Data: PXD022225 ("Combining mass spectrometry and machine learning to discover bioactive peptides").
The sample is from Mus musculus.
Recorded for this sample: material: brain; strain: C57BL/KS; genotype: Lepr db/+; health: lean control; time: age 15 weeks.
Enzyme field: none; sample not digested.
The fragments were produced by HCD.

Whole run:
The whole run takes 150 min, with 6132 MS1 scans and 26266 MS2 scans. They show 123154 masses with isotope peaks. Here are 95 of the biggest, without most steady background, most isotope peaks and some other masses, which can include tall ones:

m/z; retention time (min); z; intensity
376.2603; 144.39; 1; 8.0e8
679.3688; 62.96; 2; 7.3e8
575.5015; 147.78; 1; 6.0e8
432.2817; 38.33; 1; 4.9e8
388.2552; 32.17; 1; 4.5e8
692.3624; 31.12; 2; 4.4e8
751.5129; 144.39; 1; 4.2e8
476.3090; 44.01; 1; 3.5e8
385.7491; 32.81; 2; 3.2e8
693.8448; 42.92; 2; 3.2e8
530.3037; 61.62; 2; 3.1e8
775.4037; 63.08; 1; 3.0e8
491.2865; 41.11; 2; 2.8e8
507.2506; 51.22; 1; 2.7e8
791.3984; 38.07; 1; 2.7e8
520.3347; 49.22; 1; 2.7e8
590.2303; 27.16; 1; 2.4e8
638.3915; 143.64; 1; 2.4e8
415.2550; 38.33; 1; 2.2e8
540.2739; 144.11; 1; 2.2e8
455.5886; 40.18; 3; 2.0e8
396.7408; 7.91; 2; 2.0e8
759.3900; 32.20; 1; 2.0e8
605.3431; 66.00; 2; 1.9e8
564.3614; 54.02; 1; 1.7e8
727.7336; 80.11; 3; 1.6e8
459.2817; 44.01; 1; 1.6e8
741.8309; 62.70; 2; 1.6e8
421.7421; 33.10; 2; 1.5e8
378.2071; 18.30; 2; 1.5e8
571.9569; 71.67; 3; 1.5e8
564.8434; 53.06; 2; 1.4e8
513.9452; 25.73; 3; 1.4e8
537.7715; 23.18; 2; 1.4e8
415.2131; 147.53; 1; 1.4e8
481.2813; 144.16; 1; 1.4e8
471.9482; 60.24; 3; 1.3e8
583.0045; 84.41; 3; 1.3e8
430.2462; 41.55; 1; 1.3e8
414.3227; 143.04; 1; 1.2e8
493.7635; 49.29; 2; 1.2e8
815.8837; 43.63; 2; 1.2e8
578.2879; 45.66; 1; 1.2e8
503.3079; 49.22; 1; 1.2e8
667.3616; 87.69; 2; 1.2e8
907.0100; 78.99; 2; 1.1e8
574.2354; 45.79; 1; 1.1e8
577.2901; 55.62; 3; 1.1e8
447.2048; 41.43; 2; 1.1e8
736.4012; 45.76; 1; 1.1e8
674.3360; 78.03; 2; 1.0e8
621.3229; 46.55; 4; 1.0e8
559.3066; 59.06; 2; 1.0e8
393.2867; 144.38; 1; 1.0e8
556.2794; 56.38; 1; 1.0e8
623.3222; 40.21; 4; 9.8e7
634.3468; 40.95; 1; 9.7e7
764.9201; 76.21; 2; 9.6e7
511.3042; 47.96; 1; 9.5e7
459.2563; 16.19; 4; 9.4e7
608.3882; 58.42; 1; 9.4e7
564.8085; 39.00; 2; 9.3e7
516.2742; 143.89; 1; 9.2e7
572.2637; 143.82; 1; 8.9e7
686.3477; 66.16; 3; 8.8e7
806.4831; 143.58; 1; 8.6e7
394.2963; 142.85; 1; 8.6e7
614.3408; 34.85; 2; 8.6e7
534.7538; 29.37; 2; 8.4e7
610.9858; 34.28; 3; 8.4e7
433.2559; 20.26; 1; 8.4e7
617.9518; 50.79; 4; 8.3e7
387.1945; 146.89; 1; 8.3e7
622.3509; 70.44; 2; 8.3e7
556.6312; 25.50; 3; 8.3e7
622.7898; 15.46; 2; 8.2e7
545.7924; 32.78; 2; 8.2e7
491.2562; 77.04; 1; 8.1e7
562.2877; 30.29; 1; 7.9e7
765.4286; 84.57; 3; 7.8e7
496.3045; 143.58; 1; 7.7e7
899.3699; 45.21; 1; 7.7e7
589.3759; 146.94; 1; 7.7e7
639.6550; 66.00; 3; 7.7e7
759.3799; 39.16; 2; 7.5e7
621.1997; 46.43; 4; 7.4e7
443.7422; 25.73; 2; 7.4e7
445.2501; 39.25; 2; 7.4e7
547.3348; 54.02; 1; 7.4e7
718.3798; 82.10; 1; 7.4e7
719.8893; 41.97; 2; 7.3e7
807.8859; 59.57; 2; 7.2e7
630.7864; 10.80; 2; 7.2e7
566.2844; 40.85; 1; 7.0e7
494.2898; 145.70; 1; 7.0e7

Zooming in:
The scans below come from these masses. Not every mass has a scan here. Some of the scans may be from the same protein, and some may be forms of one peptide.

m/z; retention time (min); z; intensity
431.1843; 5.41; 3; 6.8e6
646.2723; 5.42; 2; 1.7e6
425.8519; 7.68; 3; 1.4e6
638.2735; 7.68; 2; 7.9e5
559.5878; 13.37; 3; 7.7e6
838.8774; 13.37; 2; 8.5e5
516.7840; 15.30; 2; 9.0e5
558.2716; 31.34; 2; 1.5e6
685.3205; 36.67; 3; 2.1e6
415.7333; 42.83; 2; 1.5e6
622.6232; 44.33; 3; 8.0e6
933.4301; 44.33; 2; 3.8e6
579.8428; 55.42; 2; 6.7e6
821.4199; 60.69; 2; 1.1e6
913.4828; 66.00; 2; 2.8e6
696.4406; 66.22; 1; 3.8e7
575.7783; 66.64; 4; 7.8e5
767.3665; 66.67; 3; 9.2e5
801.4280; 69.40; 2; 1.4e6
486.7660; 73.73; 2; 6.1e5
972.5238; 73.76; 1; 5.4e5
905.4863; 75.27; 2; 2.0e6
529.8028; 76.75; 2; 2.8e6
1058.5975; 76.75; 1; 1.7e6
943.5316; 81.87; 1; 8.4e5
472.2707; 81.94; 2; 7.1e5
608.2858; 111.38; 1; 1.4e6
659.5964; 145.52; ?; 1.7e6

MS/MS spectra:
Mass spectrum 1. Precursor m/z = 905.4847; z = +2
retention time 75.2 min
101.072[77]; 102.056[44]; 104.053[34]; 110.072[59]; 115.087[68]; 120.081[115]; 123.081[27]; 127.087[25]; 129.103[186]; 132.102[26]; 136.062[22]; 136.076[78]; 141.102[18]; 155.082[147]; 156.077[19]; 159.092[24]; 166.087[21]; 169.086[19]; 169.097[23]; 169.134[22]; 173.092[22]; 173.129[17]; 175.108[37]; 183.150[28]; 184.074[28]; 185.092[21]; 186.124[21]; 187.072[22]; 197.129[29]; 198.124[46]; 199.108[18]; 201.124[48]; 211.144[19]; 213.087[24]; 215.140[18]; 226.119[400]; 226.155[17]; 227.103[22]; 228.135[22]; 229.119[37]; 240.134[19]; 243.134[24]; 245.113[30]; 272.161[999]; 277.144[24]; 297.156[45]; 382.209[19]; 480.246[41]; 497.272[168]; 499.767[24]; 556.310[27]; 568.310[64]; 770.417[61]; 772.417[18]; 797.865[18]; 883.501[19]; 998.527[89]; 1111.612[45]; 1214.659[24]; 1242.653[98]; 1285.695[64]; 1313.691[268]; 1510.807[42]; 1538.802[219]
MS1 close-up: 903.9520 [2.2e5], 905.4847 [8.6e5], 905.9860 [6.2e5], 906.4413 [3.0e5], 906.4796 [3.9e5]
Top hit: LARNLSDIDLMAPQPGV
Assignment confidence: 99%
Source protein: Mitochondrial import receptor subunit TOM6 homolog (Tomm6, Q9CQN3)
Identified fragments: 272.161 y3, 226.119 int PQ, 1313.691 b12, 1538.802 b14, 497.272 y5, 155.082 int PG, 1242.653 b11, 998.527 b9, 101.072 imm(Q), 1285.695 a12, 568.310 y6, 770.417 b7, 201.124 int LS, 198.124 int PQ-CO, 297.156 int APQ, 1111.612 b10, 1510.807 a14, 480.246 y5-NH3, 229.119 int DI, 175.108 y2, 104.053 imm(M), 556.310 b10(2+), 127.087 int PG-CO, 499.767 b9(2+), 1214.659 a11, 169.097 int AP, 228.135 int NL, 883.501 b8, 382.209 y4-H2O, 141.102 int AP-CO, 173.129 int LS-CO

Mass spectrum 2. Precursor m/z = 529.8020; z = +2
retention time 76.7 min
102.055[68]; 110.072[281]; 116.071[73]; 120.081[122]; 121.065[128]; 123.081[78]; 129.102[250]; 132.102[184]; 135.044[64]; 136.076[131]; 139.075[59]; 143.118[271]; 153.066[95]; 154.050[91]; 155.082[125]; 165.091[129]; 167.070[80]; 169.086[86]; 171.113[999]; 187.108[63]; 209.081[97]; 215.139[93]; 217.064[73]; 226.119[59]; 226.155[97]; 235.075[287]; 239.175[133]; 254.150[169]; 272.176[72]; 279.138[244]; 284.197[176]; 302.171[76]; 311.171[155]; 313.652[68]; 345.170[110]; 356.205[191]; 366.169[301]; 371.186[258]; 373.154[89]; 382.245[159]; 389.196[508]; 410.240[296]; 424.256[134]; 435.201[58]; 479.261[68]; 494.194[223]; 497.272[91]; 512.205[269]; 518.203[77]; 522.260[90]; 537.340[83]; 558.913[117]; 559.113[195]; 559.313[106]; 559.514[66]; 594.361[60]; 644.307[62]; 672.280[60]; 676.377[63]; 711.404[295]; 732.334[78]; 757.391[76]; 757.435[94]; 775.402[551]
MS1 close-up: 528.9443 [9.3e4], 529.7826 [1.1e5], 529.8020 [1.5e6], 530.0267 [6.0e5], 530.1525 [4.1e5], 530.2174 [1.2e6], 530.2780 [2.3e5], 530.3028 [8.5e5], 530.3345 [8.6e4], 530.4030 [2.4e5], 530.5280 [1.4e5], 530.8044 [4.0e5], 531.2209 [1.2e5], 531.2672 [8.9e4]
Top hit: VALPGVGVSM(ox)L
Assignment confidence: 99%
Source protein: Cytochrome c oxidase subunit 6A1, mitochondrial (Cox6a1, P43024)
Identified fragments: 171.113 b2, 775.402 y8, 366.169 y3, 410.240 int PGVGV, 711.404 y8-CH4SO, 143.118 a2, 279.138 y2, 132.102 y1, 284.197 b3, 254.150 int PGV, 311.171 int PGVG, 215.139 y2-CH4SO, 497.272 int PGVGVS, 522.260 y5, 537.340 b6, 302.171 y3-CH4SO, 757.391 y8-H2O, 594.361 b7

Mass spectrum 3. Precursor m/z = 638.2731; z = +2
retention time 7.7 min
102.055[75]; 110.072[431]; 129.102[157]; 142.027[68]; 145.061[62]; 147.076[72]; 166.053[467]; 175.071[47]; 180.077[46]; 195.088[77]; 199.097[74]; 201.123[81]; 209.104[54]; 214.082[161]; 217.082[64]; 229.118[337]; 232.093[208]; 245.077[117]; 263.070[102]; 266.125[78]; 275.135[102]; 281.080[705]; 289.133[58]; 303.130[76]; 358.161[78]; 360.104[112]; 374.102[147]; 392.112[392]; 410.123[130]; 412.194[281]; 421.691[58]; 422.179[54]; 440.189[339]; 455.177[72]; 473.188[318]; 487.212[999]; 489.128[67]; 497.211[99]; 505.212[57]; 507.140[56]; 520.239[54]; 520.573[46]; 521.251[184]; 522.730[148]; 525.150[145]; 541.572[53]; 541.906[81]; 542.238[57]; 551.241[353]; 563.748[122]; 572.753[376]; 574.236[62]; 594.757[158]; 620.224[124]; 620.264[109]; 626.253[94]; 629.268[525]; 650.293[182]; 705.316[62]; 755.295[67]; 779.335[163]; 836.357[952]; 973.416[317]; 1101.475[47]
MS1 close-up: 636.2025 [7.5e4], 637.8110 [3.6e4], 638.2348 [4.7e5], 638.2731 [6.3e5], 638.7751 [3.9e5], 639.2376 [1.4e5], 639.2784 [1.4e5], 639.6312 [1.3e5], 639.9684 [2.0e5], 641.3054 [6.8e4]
Top hit: SSGAHGEEGSARM
Assignment confidence: 99%
Source protein: Cytochrome c oxidase subunit 6A1, mitochondrial (Cox6a1, P43024)
Identified fragments: 487.212 y9(2+), 836.357 y8, 629.268 prec-H2O(2+), 110.072 imm(H), 551.241 y11(2+), 440.189 b5, 973.416 y9, 412.194 a5, 232.093 b3, 521.251 y5, 650.293 y6, 779.335 y7, 214.082 b3-H2O, 594.757 y12(2+), 522.730 y10(2+), 563.748 b12(2+), 275.135 a4, 497.211 b6, 626.253 b7, 266.125 int GAH, 195.088 int HG, 303.130 b4, 102.055 imm(E), 147.076 a2, 755.295 b8, 145.061 int SG, 289.133 y2-NH3, 542.238 y11-H2O(2+), 209.104 int AH, 422.179 b5-H2O, 1101.475 y11, 175.071 b2

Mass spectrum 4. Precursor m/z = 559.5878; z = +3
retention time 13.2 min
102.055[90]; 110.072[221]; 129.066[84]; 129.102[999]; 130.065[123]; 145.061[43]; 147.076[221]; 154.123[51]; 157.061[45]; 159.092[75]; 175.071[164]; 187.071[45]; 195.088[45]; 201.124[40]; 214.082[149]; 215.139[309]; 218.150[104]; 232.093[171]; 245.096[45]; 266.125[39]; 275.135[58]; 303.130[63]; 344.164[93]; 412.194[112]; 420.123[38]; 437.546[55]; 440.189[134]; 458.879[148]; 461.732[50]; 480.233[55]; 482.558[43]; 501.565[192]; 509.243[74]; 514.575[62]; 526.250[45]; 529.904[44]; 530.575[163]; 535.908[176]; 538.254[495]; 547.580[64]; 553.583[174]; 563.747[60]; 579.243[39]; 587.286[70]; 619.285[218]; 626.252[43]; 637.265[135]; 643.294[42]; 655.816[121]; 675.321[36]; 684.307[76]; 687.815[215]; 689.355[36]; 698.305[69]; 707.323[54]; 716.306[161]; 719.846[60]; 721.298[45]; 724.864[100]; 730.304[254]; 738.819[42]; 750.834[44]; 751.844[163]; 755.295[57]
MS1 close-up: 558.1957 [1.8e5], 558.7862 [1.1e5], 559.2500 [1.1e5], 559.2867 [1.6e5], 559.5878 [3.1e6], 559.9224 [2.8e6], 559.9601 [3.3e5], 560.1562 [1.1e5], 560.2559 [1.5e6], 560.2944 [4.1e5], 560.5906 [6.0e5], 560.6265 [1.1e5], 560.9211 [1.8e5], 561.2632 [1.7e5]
Against scan 3, this peptide measures about 401.21 Da heavier. The peaks in common include that scan's b2, b3, b4, b5, b7, b8 and b12(2+). Moved by the same mass, divided by the ion's charge: scan 3's y9(2+) to 687.815 (y12(2+) here), y11(2+) to 751.844 (y14(2+) here).
Top hit: SSGAHGEEGSARM(ox)WKA
Assignment confidence: 98%
Source protein: Cytochrome c oxidase subunit 6A1, mitochondrial (Cox6a1, P43024)
Identified fragments: 538.254 prec-CH4SO(3+), 730.304 b14(2+), 147.076 a2, 110.072 imm(H), 619.285 y11(2+), 687.815 y12(2+), 501.565 y14(3+), 553.583 prec-H2O(3+), 232.093 b3, 175.071 b2, 530.575 y15(3+), 751.844 y14(2+), 214.082 b3-H2O, 637.265 b13(2+), 440.189 b5, 655.816 y12-CH4SO(2+), 412.194 a5, 218.150 y2, 102.055 imm(E), 159.092 imm(W), 587.286 y11-CH4SO(2+), 303.130 b4, 719.846 y14-CH4SO(2+), 563.747 b12(2+), 275.135 a4, 755.295 b8, 461.732 y8(2+), 157.061 b2-H2O, 526.250 y9(2+), 721.298 b14-H2O(2+), 482.558 y13(3+), 626.252 b7, 201.124 y2-NH3, 266.125 int GAH

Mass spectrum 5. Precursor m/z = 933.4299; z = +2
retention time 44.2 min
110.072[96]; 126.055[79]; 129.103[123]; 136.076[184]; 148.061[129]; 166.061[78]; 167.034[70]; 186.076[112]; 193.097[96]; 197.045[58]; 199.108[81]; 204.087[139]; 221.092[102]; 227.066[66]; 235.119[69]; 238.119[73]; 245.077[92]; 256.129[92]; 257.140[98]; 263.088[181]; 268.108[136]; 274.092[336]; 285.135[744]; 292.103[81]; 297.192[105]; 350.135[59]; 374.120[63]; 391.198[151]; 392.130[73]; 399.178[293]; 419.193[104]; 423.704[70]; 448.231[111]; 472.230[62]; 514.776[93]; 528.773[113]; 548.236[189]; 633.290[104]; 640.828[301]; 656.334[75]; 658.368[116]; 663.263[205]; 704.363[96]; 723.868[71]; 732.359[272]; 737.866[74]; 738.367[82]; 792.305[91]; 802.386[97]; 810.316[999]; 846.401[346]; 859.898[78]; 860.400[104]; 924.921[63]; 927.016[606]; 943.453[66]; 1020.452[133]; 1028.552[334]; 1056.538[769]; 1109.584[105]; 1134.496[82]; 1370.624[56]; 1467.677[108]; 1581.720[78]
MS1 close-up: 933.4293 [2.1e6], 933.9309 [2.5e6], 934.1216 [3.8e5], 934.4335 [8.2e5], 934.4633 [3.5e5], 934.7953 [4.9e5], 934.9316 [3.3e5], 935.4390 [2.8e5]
Top hit: FHNPHVNPLPTGYEDE
Assignment confidence: 99%
Source protein: Cytochrome c oxidase subunit 6A1, mitochondrial (Cox6a1, P43024)
Identified fragments: 810.316 y7, 1056.538 b9, 285.135 b2, 846.401 b7, 399.178 b3, 732.359 b6, 663.263 int PTGYED, 548.236 int PTGYE, 136.076 imm(Y), 263.088 y2, 1020.452 y9, 148.061 y1, 658.368 int PHVNPL, 528.773 b9(2+), 448.231 int NPHV, 1467.677 y13, 860.400 b15(2+) 13C, 419.193 int PTGY, 633.290 b5, 221.092 int GY, 257.140 a2, 802.386 b14(2+), 110.072 imm(H), 193.097 int GY-CO, 704.363 a6, 256.129 int PTG, 245.077 y2-H2O, 792.305 y7-H2O, 738.367 b13(2+) 13C, 1134.496 y10, 199.108 int PT, 1581.720 y14, 859.898 b15(2+), 656.334 b12(2+), 737.866 b13(2+), 392.130 y3, 238.119 int PTG-H2O, 235.119 int PH, 943.453 b8, 924.921 prec-NH3(2+), 374.120 y3-H2O, 472.230 b8(2+), 350.135 int GYE, 1370.624 y12

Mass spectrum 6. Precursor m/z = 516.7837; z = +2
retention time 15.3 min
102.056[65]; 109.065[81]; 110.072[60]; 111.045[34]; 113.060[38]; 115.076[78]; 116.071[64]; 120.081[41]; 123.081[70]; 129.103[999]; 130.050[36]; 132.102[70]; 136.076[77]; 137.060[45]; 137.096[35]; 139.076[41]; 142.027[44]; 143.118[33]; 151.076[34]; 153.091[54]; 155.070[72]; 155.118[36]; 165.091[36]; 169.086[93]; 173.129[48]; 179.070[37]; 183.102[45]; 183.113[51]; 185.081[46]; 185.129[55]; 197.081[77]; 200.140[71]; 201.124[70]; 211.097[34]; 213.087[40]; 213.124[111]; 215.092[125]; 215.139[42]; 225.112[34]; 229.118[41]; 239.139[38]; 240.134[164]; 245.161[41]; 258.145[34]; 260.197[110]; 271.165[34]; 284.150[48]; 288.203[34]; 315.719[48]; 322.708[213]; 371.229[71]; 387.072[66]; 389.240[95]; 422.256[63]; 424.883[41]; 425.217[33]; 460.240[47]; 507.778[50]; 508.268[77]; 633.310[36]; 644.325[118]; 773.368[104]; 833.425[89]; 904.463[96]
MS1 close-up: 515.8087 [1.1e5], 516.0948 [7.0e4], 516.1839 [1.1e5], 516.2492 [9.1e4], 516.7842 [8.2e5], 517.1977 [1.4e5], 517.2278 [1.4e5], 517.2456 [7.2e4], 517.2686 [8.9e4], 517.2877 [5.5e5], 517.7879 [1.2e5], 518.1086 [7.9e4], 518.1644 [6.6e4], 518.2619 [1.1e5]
Top hit: KATVEDEKL
Assignment confidence: 99%
Source protein: Heat shock cognate 71 kDa protein (Hspa8, P63017)
Identified fragments: 644.325 b6, 260.197 y2, 773.368 b7, 904.463 y8, 389.240 y3, 833.425 y7, 508.268 prec-NH3(2+), 200.140 b2, 371.229 y3-H2O, 132.102 y1, 102.056 imm(E), 183.113 b2-NH3, 507.778 prec-H2O(2+), 633.310 y5

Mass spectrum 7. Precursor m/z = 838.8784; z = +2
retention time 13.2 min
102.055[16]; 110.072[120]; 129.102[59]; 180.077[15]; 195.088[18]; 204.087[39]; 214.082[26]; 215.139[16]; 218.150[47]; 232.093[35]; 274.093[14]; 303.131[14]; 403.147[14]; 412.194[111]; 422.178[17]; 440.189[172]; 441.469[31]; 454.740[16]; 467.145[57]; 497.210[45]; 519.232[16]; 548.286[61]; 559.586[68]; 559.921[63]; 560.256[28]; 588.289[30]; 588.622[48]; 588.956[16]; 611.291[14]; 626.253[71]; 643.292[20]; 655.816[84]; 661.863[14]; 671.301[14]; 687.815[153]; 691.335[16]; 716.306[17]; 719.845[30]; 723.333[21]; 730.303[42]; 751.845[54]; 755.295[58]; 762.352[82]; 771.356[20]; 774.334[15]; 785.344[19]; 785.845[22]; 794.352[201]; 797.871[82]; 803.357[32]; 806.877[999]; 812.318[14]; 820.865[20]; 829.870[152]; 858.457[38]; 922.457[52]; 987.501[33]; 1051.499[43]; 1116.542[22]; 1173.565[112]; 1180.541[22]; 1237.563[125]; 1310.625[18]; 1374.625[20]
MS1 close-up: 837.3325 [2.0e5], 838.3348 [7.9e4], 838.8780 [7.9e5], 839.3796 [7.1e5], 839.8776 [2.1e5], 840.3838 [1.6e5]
Same neutral mass as scan 4, at another charge and at about the same time. Recurring here: scan 4's b4, b5, b7, b8, b14(2+), y2, y12(2+) and y14(2+).
Top hit: SSGAHGEEGSARM(ox)WKA
Assignment confidence: 98%
Source protein: Cytochrome c oxidase subunit 6A1, mitochondrial (Cox6a1, P43024)
Identified fragments: 806.877 prec-CH4SO(2+), 794.352 b15(2+), 440.189 b5, 687.815 y12(2+), 829.870 prec-H2O(2+), 1237.563 y11, 110.072 imm(H), 1173.565 y11-CH4SO, 412.194 a5, 655.816 y12-CH4SO(2+), 626.253 b7, 755.295 b8, 751.845 y14(2+), 922.457 y8, 218.150 y2, 497.210 b6, 1051.499 y9, 730.303 b14(2+), 858.457 y8-CH4SO, 232.093 b3, 987.501 y9-CH4SO, 719.845 y14-CH4SO(2+), 214.082 b3-H2O, 1180.541 y10, 1116.542 y10-CH4SO, 785.845 b15-NH3(2+), 723.333 y13(2+), 1374.625 y12, 785.344 b15-H2O(2+), 1310.625 y12-CH4SO, 422.178 b5-H2O, 691.335 y13-CH4SO(2+), 102.055 imm(E), 303.131 b4, 403.147 int EEGS, 812.318 b9

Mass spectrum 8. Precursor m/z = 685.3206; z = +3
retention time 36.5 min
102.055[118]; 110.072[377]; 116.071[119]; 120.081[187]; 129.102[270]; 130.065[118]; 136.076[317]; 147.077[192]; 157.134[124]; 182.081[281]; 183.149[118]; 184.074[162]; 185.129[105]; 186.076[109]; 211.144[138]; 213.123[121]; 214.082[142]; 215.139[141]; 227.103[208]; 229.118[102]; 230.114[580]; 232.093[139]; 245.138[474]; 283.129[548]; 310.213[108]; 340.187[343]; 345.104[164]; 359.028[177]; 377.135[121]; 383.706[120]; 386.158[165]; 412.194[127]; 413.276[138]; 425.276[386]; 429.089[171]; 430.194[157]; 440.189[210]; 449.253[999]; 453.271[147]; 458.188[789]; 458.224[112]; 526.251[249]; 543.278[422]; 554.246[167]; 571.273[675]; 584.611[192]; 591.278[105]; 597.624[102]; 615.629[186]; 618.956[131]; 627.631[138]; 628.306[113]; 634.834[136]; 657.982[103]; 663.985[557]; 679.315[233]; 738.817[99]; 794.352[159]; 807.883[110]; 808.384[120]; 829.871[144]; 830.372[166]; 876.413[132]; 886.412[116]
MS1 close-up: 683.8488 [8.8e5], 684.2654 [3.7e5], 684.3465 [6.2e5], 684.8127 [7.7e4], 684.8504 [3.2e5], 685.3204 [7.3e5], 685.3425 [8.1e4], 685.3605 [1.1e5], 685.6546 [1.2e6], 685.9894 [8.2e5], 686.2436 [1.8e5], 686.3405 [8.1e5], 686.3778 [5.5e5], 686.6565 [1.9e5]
Relative to scan 7, this peptide measures about 377.20 Da heavier. Recurring here: that scan's b3, b5 and b15(2+). Moved by the same mass, divided by the ion's charge: scan 7's y12(2+) to 876.413 (y15(2+) here).
Top hit: SSGAHGEEGSARM(ox)WKALTY
Assignment confidence: 90%
Source protein: Cytochrome c oxidase subunit 6A1, mitochondrial (Cox6a1, P43024)
Identified fragments: 663.985 prec-CH4SO(3+), 283.129 y2, 110.072 imm(H), 136.076 imm(Y), 182.081 y1, 679.315 prec-H2O(3+), 440.189 b5, 147.077 a2, 830.372 b16(2+) 13C, 794.352 b15(2+), 829.871 b16(2+), 214.082 b3-H2O, 232.093 b3, 876.413 y15(2+), 412.194 a5, 808.384 y14(2+) 13C, 102.055 imm(E), 886.412 b17(2+), 807.883 y14(2+)

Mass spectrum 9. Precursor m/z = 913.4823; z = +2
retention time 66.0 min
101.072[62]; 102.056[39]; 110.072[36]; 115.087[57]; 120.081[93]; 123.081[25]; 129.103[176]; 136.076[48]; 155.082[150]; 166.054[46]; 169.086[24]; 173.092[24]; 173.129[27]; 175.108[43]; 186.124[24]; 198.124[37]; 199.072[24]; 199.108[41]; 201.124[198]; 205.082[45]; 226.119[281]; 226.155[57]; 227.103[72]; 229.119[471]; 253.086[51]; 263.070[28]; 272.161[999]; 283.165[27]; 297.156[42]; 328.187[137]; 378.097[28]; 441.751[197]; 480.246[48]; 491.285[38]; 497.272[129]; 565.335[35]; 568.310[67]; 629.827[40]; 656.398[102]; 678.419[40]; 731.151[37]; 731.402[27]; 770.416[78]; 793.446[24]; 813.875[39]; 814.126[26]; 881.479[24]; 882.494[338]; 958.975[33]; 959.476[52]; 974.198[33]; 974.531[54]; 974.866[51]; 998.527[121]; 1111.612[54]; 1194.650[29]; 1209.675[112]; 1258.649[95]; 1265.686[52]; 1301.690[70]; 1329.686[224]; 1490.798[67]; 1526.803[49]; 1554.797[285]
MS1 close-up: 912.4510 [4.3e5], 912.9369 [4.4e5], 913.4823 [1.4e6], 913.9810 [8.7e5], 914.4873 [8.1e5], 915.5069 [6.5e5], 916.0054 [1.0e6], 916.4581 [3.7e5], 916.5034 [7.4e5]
Relative to scan 1, this peptide measures about 16.00 Da heavier. Shared peaks include that scan's b7, b9, b10, y2, y3, y5 and y6. Moved by the same mass: scan 1's b11 to 1258.649, b12 to 1329.686, b14 to 1554.797.
Top hit: LARNLSDIDLM(ox)APQPGV
Assignment confidence: 90%
Source protein: Mitochondrial import receptor subunit TOM6 homolog (Tomm6, Q9CQN3)
Identified fragments: 272.161 y3, 1554.797 b14, 1329.686 b12, 497.272 y5, 998.527 b9, 1258.649 b11, 770.416 b7, 1301.690 a12, 568.310 y6, 1490.798 b14-CH4SO, 101.072 imm(Q), 1111.612 b10, 1265.686 b12-CH4SO, 1526.803 a14, 480.246 y5-NH3, 175.108 y2, 297.156 int APQ, 629.827 b11(2+), 1194.650 b11-CH4SO, 881.479 prec-CH4SO(2+)

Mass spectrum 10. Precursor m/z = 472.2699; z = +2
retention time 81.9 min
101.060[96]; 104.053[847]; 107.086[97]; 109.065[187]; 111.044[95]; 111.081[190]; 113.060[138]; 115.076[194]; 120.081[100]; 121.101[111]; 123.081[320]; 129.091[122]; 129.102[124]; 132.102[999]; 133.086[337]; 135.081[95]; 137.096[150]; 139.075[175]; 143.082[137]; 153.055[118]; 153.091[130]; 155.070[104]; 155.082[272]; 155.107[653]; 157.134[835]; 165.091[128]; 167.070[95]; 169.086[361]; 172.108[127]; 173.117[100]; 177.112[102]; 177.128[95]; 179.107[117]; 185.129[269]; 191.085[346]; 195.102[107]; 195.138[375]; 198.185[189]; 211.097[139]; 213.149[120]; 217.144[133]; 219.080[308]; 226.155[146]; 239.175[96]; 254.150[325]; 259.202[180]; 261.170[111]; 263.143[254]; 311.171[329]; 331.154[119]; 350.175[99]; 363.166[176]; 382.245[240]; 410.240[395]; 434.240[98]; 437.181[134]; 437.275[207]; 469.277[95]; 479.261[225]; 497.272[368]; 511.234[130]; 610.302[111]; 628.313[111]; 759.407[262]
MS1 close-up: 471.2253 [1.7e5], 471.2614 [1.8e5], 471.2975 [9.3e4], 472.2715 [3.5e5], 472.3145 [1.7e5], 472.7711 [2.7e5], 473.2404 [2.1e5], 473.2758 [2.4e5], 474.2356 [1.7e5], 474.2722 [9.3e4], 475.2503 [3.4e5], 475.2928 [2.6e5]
Top hit: ALPGVGVSML
Assignment confidence: 90%
Source protein: Cytochrome c oxidase subunit 6A1, mitochondrial (Cox6a1, P43024)
Identified fragments: 132.102 y1, 104.053 imm(M), 157.134 a2, 410.240 int PGVGV, 497.272 int PGVGVS, 311.171 int PGVG, 254.150 int PGV, 185.129 b2, 759.407 y8, 263.143 y2, 350.175 y3

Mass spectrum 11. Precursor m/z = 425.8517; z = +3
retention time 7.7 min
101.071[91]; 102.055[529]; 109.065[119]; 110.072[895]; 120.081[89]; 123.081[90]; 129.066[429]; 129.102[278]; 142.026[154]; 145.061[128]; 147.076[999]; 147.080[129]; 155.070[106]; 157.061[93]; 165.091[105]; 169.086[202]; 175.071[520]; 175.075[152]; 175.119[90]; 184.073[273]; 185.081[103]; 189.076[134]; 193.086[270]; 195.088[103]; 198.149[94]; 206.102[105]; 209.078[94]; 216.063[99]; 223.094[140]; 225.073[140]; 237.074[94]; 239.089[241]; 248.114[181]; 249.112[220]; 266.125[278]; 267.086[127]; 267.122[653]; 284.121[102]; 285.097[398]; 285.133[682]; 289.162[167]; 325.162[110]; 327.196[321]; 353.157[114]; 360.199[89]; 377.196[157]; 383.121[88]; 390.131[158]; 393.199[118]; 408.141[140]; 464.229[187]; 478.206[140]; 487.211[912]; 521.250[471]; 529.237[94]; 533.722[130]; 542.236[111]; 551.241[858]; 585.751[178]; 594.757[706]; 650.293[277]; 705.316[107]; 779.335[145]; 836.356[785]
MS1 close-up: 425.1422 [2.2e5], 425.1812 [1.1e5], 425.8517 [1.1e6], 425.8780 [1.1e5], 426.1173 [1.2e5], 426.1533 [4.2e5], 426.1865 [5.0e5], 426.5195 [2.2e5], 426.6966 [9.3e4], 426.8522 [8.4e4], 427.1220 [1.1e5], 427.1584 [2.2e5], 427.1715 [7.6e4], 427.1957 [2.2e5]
The same neutral mass as scan 3, at another charge and at about the same time. Shared peaks include that scan's b2, y5, y6, y7, y8, y9(2+), y11(2+) and y12(2+).
Top hit: SSGAHGEEGSARM
Assignment confidence: 99%
Source protein: Cytochrome c oxidase subunit 6A1, mitochondrial (Cox6a1, P43024)
Identified fragments: 147.076 a2, 487.211 y9(2+), 110.072 imm(H), 551.241 y11(2+), 836.356 y8, 594.757 y12(2+), 102.055 imm(E), 175.071 b2, 521.250 y5, 129.066 int GA, 266.125 int GAH, 650.293 y6, 249.112 b6(2+), 464.229 y4, 585.751 y12-H2O(2+), 377.196 y3, 779.335 y7, 478.206 y9-H2O(2+), 145.061 int SG, 353.157 int SGAH, 542.236 y11-H2O(2+), 195.088 int HG, 157.061 b2-H2O, 101.071 int GA-CO

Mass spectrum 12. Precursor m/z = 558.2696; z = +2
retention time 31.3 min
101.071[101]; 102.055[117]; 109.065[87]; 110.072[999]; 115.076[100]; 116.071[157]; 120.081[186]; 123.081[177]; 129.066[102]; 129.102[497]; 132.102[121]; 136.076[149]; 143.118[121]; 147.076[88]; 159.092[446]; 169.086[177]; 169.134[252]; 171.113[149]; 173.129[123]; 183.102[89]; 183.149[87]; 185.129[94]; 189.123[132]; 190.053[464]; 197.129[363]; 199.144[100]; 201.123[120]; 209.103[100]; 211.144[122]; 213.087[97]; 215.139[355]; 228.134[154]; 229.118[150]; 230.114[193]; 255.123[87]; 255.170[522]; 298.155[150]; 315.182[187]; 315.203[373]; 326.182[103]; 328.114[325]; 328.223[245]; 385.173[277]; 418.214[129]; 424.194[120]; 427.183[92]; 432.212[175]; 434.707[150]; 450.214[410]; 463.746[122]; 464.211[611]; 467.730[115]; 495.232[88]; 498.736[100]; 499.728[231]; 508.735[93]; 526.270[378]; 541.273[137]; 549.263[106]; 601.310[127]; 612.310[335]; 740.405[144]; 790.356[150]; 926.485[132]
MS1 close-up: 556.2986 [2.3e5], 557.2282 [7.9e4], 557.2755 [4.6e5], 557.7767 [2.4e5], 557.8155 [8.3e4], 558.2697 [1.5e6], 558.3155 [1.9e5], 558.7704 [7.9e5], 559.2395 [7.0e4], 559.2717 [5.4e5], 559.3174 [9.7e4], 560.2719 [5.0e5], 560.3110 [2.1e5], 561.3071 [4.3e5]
Top hit: (ac)-M(ox)WKASAGHAV
Assignment confidence: 99%
Source protein: Src substrate cortactin (Cttn, Q60598)
Identified fragments: 110.072 imm(H), 464.211 b8(2+), 190.053 b1, 159.092 imm(W), 526.270 prec-CH4SO(2+), 612.310 y7, 499.728 b9(2+), 230.114 int ASA, 790.356 b7, 171.113 y2-H2O, 740.405 y8, 541.273 y6, 926.485 y9, 189.123 y2, 463.746 y9(2+), 549.263 prec-H2O(2+), 326.182 y3

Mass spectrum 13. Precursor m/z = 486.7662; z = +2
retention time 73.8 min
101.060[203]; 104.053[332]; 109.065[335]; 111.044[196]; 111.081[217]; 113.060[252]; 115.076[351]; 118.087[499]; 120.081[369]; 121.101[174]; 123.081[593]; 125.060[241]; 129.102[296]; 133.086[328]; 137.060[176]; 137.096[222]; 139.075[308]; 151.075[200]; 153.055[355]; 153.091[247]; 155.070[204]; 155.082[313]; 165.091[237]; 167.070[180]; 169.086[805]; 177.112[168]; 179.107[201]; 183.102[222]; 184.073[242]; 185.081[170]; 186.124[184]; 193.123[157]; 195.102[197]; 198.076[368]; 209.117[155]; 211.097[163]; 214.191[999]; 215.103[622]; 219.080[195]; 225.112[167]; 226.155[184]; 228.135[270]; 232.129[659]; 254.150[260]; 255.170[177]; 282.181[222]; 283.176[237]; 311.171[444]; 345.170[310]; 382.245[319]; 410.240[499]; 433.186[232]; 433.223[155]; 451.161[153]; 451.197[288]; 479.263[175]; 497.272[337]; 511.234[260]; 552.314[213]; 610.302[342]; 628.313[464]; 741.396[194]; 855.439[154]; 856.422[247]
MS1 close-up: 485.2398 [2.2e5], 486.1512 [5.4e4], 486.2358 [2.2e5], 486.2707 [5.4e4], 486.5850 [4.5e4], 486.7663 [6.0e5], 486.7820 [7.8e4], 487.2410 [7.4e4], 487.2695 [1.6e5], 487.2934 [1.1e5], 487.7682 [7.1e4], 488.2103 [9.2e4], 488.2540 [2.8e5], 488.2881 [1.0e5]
Top hit: PGVGVSMLNV
Assignment confidence: 99%
Source protein: Cytochrome c oxidase subunit 6A1, mitochondrial (Cox6a1, P43024)
Identified fragments: 232.129 y2, 215.103 y2-NH3, 410.240 b5, 118.087 y1, 628.313 b7, 311.171 b4, 610.302 b7-H2O, 497.272 b6, 104.053 imm(M), 382.245 a5, 155.082 b2, 254.150 b3, 283.176 a4, 741.396 b8, 226.155 a3, 479.263 b6-H2O, 855.439 b9

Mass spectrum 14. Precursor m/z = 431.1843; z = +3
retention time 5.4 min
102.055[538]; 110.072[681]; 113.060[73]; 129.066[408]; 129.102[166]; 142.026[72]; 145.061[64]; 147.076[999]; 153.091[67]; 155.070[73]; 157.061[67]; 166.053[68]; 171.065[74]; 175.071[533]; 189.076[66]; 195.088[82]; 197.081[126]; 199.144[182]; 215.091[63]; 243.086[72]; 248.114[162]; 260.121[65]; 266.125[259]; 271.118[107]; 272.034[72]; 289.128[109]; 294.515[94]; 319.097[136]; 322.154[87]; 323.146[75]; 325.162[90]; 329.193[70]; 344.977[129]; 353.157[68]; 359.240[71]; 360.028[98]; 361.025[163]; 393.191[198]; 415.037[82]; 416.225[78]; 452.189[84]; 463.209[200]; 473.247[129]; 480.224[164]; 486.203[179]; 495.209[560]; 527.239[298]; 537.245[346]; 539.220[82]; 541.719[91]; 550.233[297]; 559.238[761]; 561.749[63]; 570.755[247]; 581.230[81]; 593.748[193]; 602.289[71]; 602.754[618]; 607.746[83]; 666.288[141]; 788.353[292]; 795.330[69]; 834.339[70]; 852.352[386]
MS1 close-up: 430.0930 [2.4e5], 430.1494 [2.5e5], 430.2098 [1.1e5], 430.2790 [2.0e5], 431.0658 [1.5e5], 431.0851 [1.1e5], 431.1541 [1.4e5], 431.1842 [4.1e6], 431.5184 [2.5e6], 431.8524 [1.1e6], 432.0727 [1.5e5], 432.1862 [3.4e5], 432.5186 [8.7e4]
Relative to scan 11, this peptide measures about 16.00 Da heavier. The peaks in common include scan 11's b2. Moved by the same mass: scan 11's y3 to 393.191, y4 to 480.224, y5 to 537.245, y6 to 666.288, y7 to 795.330.
Top hit: SSGAHGEEGSARM(ox)
Assignment confidence: 99%
Source protein: Cytochrome c oxidase subunit 6A1, mitochondrial (Cox6a1, P43024)
Identified fragments: 147.076 a2, 559.238 y11(2+), 110.072 imm(H), 602.754 y12(2+), 495.209 y9(2+), 102.055 imm(E), 175.071 b2, 129.066 int GA, 852.352 y8, 537.245 y5, 527.239 y11-CH4SO(2+), 550.233 y11-H2O(2+), 788.353 y8-CH4SO, 266.125 int GAH, 570.755 y12-CH4SO(2+), 463.209 y9-CH4SO(2+), 393.191 y3, 593.748 y12-H2O(2+), 486.203 y9-H2O(2+), 480.224 y4, 666.288 y6, 473.247 y5-CH4SO, 322.154 y2, 195.088 int HG, 416.225 y4-CH4SO, 323.146 int GAHG, 602.289 y6-CH4SO, 834.339 y8-H2O, 329.193 y3-CH4SO, 795.330 y7, 353.157 int SGAH, 166.053 y1, 157.061 b2-H2O, 260.121 y5-H2O(2+), 145.061 int SG

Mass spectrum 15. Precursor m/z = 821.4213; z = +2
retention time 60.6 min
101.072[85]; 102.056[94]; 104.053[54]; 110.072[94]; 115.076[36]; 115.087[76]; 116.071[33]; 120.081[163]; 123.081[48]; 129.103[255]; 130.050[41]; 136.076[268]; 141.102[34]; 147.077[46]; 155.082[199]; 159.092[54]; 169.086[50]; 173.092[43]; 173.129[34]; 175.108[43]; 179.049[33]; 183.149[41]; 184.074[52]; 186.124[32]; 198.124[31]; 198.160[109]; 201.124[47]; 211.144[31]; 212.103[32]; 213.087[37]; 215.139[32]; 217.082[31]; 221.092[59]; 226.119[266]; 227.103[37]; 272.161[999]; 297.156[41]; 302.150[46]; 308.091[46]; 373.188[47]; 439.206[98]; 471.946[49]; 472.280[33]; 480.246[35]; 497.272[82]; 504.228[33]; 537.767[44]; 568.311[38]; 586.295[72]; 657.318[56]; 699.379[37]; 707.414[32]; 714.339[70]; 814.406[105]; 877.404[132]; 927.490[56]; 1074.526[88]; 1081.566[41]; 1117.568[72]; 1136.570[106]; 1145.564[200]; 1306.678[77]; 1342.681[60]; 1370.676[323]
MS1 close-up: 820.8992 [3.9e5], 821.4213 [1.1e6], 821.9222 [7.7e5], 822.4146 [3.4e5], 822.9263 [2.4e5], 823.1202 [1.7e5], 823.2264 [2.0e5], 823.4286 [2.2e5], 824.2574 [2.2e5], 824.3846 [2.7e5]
Against scan 9, the neutral mass is about 184.12 Da lighter. Recurring here: that scan's y2, y3, y5 and y6. Shifted by that mass, divided by the ion's charge: scan 9's b7 to 586.295 (b5 here), b9 to 814.406 (b7 here), b10 to 927.490 (b8 here), b11 to 1074.526 (b9 here), b11(2+) to 537.767 (b9(2+) here).
Top hit: RNLSDIDLM(ox)APQPGV
Assignment confidence: 99%
Source protein: Mitochondrial import receptor subunit TOM6 homolog (Tomm6, Q9CQN3)
Identified fragments: 272.161 y3, 1370.676 b12, 1145.564 b10, 814.406 b7, 1074.526 b9, 101.072 imm(Q), 497.272 y5, 1306.678 b12-CH4SO, 1117.568 a10, 586.295 b5, 1342.681 a12, 927.490 b8, 104.053 imm(M), 537.767 b9(2+), 175.108 y2, 1081.566 b10-CH4SO, 297.156 int APQ, 568.311 y6, 699.379 b6, 480.246 y5-NH3

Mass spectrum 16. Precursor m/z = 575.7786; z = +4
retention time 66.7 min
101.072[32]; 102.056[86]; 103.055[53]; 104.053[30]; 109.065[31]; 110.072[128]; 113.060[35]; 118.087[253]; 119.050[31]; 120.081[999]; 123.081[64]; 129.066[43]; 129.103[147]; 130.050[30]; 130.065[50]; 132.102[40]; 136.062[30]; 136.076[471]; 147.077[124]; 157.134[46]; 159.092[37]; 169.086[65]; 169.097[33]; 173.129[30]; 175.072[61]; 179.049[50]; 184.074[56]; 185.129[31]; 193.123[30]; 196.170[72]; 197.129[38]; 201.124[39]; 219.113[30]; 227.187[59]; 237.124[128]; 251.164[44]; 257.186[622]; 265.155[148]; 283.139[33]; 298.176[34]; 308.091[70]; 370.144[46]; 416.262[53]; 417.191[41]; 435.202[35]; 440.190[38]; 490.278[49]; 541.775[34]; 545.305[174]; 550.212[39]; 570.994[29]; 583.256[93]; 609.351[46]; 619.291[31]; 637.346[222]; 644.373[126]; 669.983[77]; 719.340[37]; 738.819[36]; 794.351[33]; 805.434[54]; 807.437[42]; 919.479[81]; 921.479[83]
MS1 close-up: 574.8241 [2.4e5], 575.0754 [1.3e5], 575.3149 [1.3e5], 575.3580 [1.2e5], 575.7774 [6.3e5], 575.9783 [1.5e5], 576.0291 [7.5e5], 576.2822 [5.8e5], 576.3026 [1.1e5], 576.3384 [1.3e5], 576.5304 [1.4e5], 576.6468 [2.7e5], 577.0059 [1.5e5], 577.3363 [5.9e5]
Top hit: SSGAHGEEGSARM(ox)WKALTYFV
Assignment confidence: 90%
Source protein: Cytochrome c oxidase subunit 6A1, mitochondrial (Cox6a1, P43024)
Identified fragments: 120.081 imm(F), 136.076 imm(Y), 118.087 y1, 265.155 y2, 110.072 imm(H), 147.077 a2, 102.056 imm(E), 175.072 b2, 440.190 b5, 159.092 imm(W), 794.351 b15(2+), 104.053 imm(M)

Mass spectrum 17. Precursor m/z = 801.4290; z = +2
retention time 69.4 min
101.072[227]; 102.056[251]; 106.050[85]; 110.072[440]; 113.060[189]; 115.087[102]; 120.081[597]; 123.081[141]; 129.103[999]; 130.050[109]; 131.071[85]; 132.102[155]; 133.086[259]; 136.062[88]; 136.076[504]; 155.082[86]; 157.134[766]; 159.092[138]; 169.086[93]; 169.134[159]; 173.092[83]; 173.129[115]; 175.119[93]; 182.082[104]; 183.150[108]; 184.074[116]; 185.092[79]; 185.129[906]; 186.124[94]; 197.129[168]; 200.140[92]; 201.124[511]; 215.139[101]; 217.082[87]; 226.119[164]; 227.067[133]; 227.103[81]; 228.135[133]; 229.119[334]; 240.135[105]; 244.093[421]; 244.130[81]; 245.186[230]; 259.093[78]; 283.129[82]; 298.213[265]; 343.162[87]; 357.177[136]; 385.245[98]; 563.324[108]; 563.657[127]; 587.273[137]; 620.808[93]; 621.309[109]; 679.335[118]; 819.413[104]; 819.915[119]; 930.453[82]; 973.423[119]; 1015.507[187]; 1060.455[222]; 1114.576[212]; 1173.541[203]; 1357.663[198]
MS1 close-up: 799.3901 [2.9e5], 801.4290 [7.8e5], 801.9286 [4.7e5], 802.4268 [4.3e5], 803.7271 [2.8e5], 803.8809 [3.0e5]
Top hit: AILSGDKSENVQDLL
Assignment confidence: 99%
Source protein: Heat shock cognate 71 kDa protein (Hspa8, P63017)
Identified fragments: 185.129 b2, 157.134 a2, 298.213 b3, 102.056 imm(E), 245.186 y2, 101.072 imm(Q), 1114.576 b11, 1357.663 b13, 1015.507 b10, 132.102 y1, 357.177 int QDL, 679.335 b13(2+), 385.245 b4, 343.162 int ENV

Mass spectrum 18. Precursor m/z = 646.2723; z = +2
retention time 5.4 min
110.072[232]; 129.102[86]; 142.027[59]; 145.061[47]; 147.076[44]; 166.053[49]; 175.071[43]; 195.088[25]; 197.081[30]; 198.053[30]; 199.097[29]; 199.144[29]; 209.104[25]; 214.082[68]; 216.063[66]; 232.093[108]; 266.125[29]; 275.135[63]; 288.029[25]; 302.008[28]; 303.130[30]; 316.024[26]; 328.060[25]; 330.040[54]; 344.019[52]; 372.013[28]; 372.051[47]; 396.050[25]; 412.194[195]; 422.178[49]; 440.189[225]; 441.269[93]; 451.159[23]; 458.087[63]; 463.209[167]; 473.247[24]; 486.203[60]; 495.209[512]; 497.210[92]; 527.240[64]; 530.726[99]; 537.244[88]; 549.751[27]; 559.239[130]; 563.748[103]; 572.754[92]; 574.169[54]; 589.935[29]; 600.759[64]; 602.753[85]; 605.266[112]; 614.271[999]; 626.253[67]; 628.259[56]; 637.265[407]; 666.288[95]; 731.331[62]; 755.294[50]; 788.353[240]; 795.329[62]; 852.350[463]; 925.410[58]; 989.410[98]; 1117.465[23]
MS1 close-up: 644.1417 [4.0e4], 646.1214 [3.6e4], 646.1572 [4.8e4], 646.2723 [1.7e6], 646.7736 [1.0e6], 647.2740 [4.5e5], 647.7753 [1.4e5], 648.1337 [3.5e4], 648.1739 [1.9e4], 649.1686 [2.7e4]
The same neutral mass as scan 14, in a different charge state and at about the same time. Recurring here: that scan's y1, y5, y6, y7, y8, y9(2+), y11(2+) and y12(2+).
Top hit: SSGAHGEEGSARM(ox)
Assignment confidence: 99%
Source protein: Cytochrome c oxidase subunit 6A1, mitochondrial (Cox6a1, P43024)
Identified fragments: 614.271 prec-CH4SO(2+), 495.209 y9(2+), 852.350 y8, 637.265 prec-H2O(2+), 788.353 y8-CH4SO, 110.072 imm(H), 440.189 b5, 412.194 a5, 463.209 y9-CH4SO(2+), 559.239 y11(2+), 232.093 b3, 563.748 b12(2+), 530.726 y10(2+), 989.410 y9, 666.288 y6, 497.210 b6, 537.244 y5, 602.753 y12(2+), 214.082 b3-H2O, 626.253 b7, 527.240 y11-CH4SO(2+), 275.135 a4, 731.331 y7-CH4SO, 795.329 y7, 486.203 y9-H2O(2+), 925.410 y9-CH4SO, 755.294 b8, 166.053 y1, 422.178 b5-H2O, 145.061 int SG, 147.076 a2, 175.071 b2, 303.130 b4, 266.125 int GAH, 209.104 int AH, 195.088 int HG, 473.247 y5-CH4SO, 1117.465 y11

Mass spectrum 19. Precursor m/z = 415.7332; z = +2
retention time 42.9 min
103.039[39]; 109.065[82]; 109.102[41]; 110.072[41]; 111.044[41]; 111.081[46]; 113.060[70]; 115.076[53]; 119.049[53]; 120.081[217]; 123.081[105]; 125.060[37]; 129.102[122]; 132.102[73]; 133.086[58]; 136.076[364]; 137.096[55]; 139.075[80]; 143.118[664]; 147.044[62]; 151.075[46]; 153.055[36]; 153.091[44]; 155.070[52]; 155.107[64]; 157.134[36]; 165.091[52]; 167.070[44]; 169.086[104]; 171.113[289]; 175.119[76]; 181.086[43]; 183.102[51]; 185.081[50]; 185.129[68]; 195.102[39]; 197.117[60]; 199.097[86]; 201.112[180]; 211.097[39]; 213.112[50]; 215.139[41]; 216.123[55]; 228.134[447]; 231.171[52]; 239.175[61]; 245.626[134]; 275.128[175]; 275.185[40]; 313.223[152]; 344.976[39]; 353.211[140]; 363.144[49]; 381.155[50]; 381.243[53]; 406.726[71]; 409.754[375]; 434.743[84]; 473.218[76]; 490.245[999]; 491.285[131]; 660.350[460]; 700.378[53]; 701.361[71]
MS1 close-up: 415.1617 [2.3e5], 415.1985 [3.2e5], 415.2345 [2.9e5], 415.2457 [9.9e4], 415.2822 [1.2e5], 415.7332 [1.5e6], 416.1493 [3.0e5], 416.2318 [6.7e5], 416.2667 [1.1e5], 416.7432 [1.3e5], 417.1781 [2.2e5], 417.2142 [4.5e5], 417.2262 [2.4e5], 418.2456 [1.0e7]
Top hit: GLGLPMSR
Assignment confidence: 90%
Source protein: Clathrin interactor 1 (Clint1, Q99KN9)
Identified fragments: 490.245 y4, 143.118 a2, 660.350 y6, 228.134 b3, 171.113 b2, 245.626 y4(2+), 175.119 y1, 473.218 y4-NH3, 406.726 prec-H2O(2+)

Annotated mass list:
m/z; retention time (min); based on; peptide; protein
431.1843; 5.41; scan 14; SSGAHGEEGSARM(ox); Cox6a1
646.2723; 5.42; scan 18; SSGAHGEEGSARM(ox); Cox6a1
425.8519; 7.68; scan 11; SSGAHGEEGSARM; Cox6a1
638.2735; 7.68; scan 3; SSGAHGEEGSARM; Cox6a1
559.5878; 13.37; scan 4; SSGAHGEEGSARM(ox)WKA; Cox6a1
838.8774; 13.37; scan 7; SSGAHGEEGSARM(ox)WKA; Cox6a1
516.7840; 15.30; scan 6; KATVEDEKL; Hspa8
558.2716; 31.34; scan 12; (ac)-M(ox)WKASAGHAV; Cttn
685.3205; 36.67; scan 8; SSGAHGEEGSARM(ox)WKALTY; Cox6a1
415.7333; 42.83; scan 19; GLGLPMSR; Clint1
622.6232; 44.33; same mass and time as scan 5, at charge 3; FHNPHVNPLPTGYEDE; Cox6a1
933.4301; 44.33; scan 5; FHNPHVNPLPTGYEDE; Cox6a1
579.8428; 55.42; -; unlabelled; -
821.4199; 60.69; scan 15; RNLSDIDLM(ox)APQPGV; Tomm6
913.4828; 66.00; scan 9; LARNLSDIDLM(ox)APQPGV; Tomm6
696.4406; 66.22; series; probably a PEG-type polymer or detergent, in a series 44.026 Da apart in neutral mass; -
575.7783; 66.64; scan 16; SSGAHGEEGSARM(ox)WKALTYFV; Cox6a1
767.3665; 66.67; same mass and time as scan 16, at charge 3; SSGAHGEEGSARM(ox)WKALTYFV; Cox6a1
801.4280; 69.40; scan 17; AILSGDKSENVQDLL; Hspa8
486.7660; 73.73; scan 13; PGVGVSMLNV; Cox6a1
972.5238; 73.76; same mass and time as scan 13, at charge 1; PGVGVSMLNV; Cox6a1
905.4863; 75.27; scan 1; LARNLSDIDLMAPQPGV; Tomm6
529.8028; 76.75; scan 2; VALPGVGVSM(ox)L; Cox6a1
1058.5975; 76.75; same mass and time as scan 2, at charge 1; VALPGVGVSM(ox)L; Cox6a1
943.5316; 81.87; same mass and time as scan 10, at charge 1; ALPGVGVSML; Cox6a1
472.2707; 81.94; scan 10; ALPGVGVSML; Cox6a1
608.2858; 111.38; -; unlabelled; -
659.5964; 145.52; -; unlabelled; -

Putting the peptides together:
- Scans 1, 9 and 15: 2 peptides of Mitochondrial import receptor subunit TOM6 homolog (Tomm6, Q9CQN3). These scans cover residues 58-74 of its 74 residues.
- Scans 2, 3, 4, 5, 7, 8, 10, 11, 13, 14, 16 and 18: 8 peptides of Cytochrome c oxidase subunit 6A1, mitochondrial (Cox6a1, P43024). These scans cover residues 27-59 and 96-111 of its 111 residues.
- Scans 6 and 17: 2 peptides of Heat shock cognate 71 kDa protein (Hspa8, P63017). These scans cover residues 378-392 and 550-558 of its 646 residues.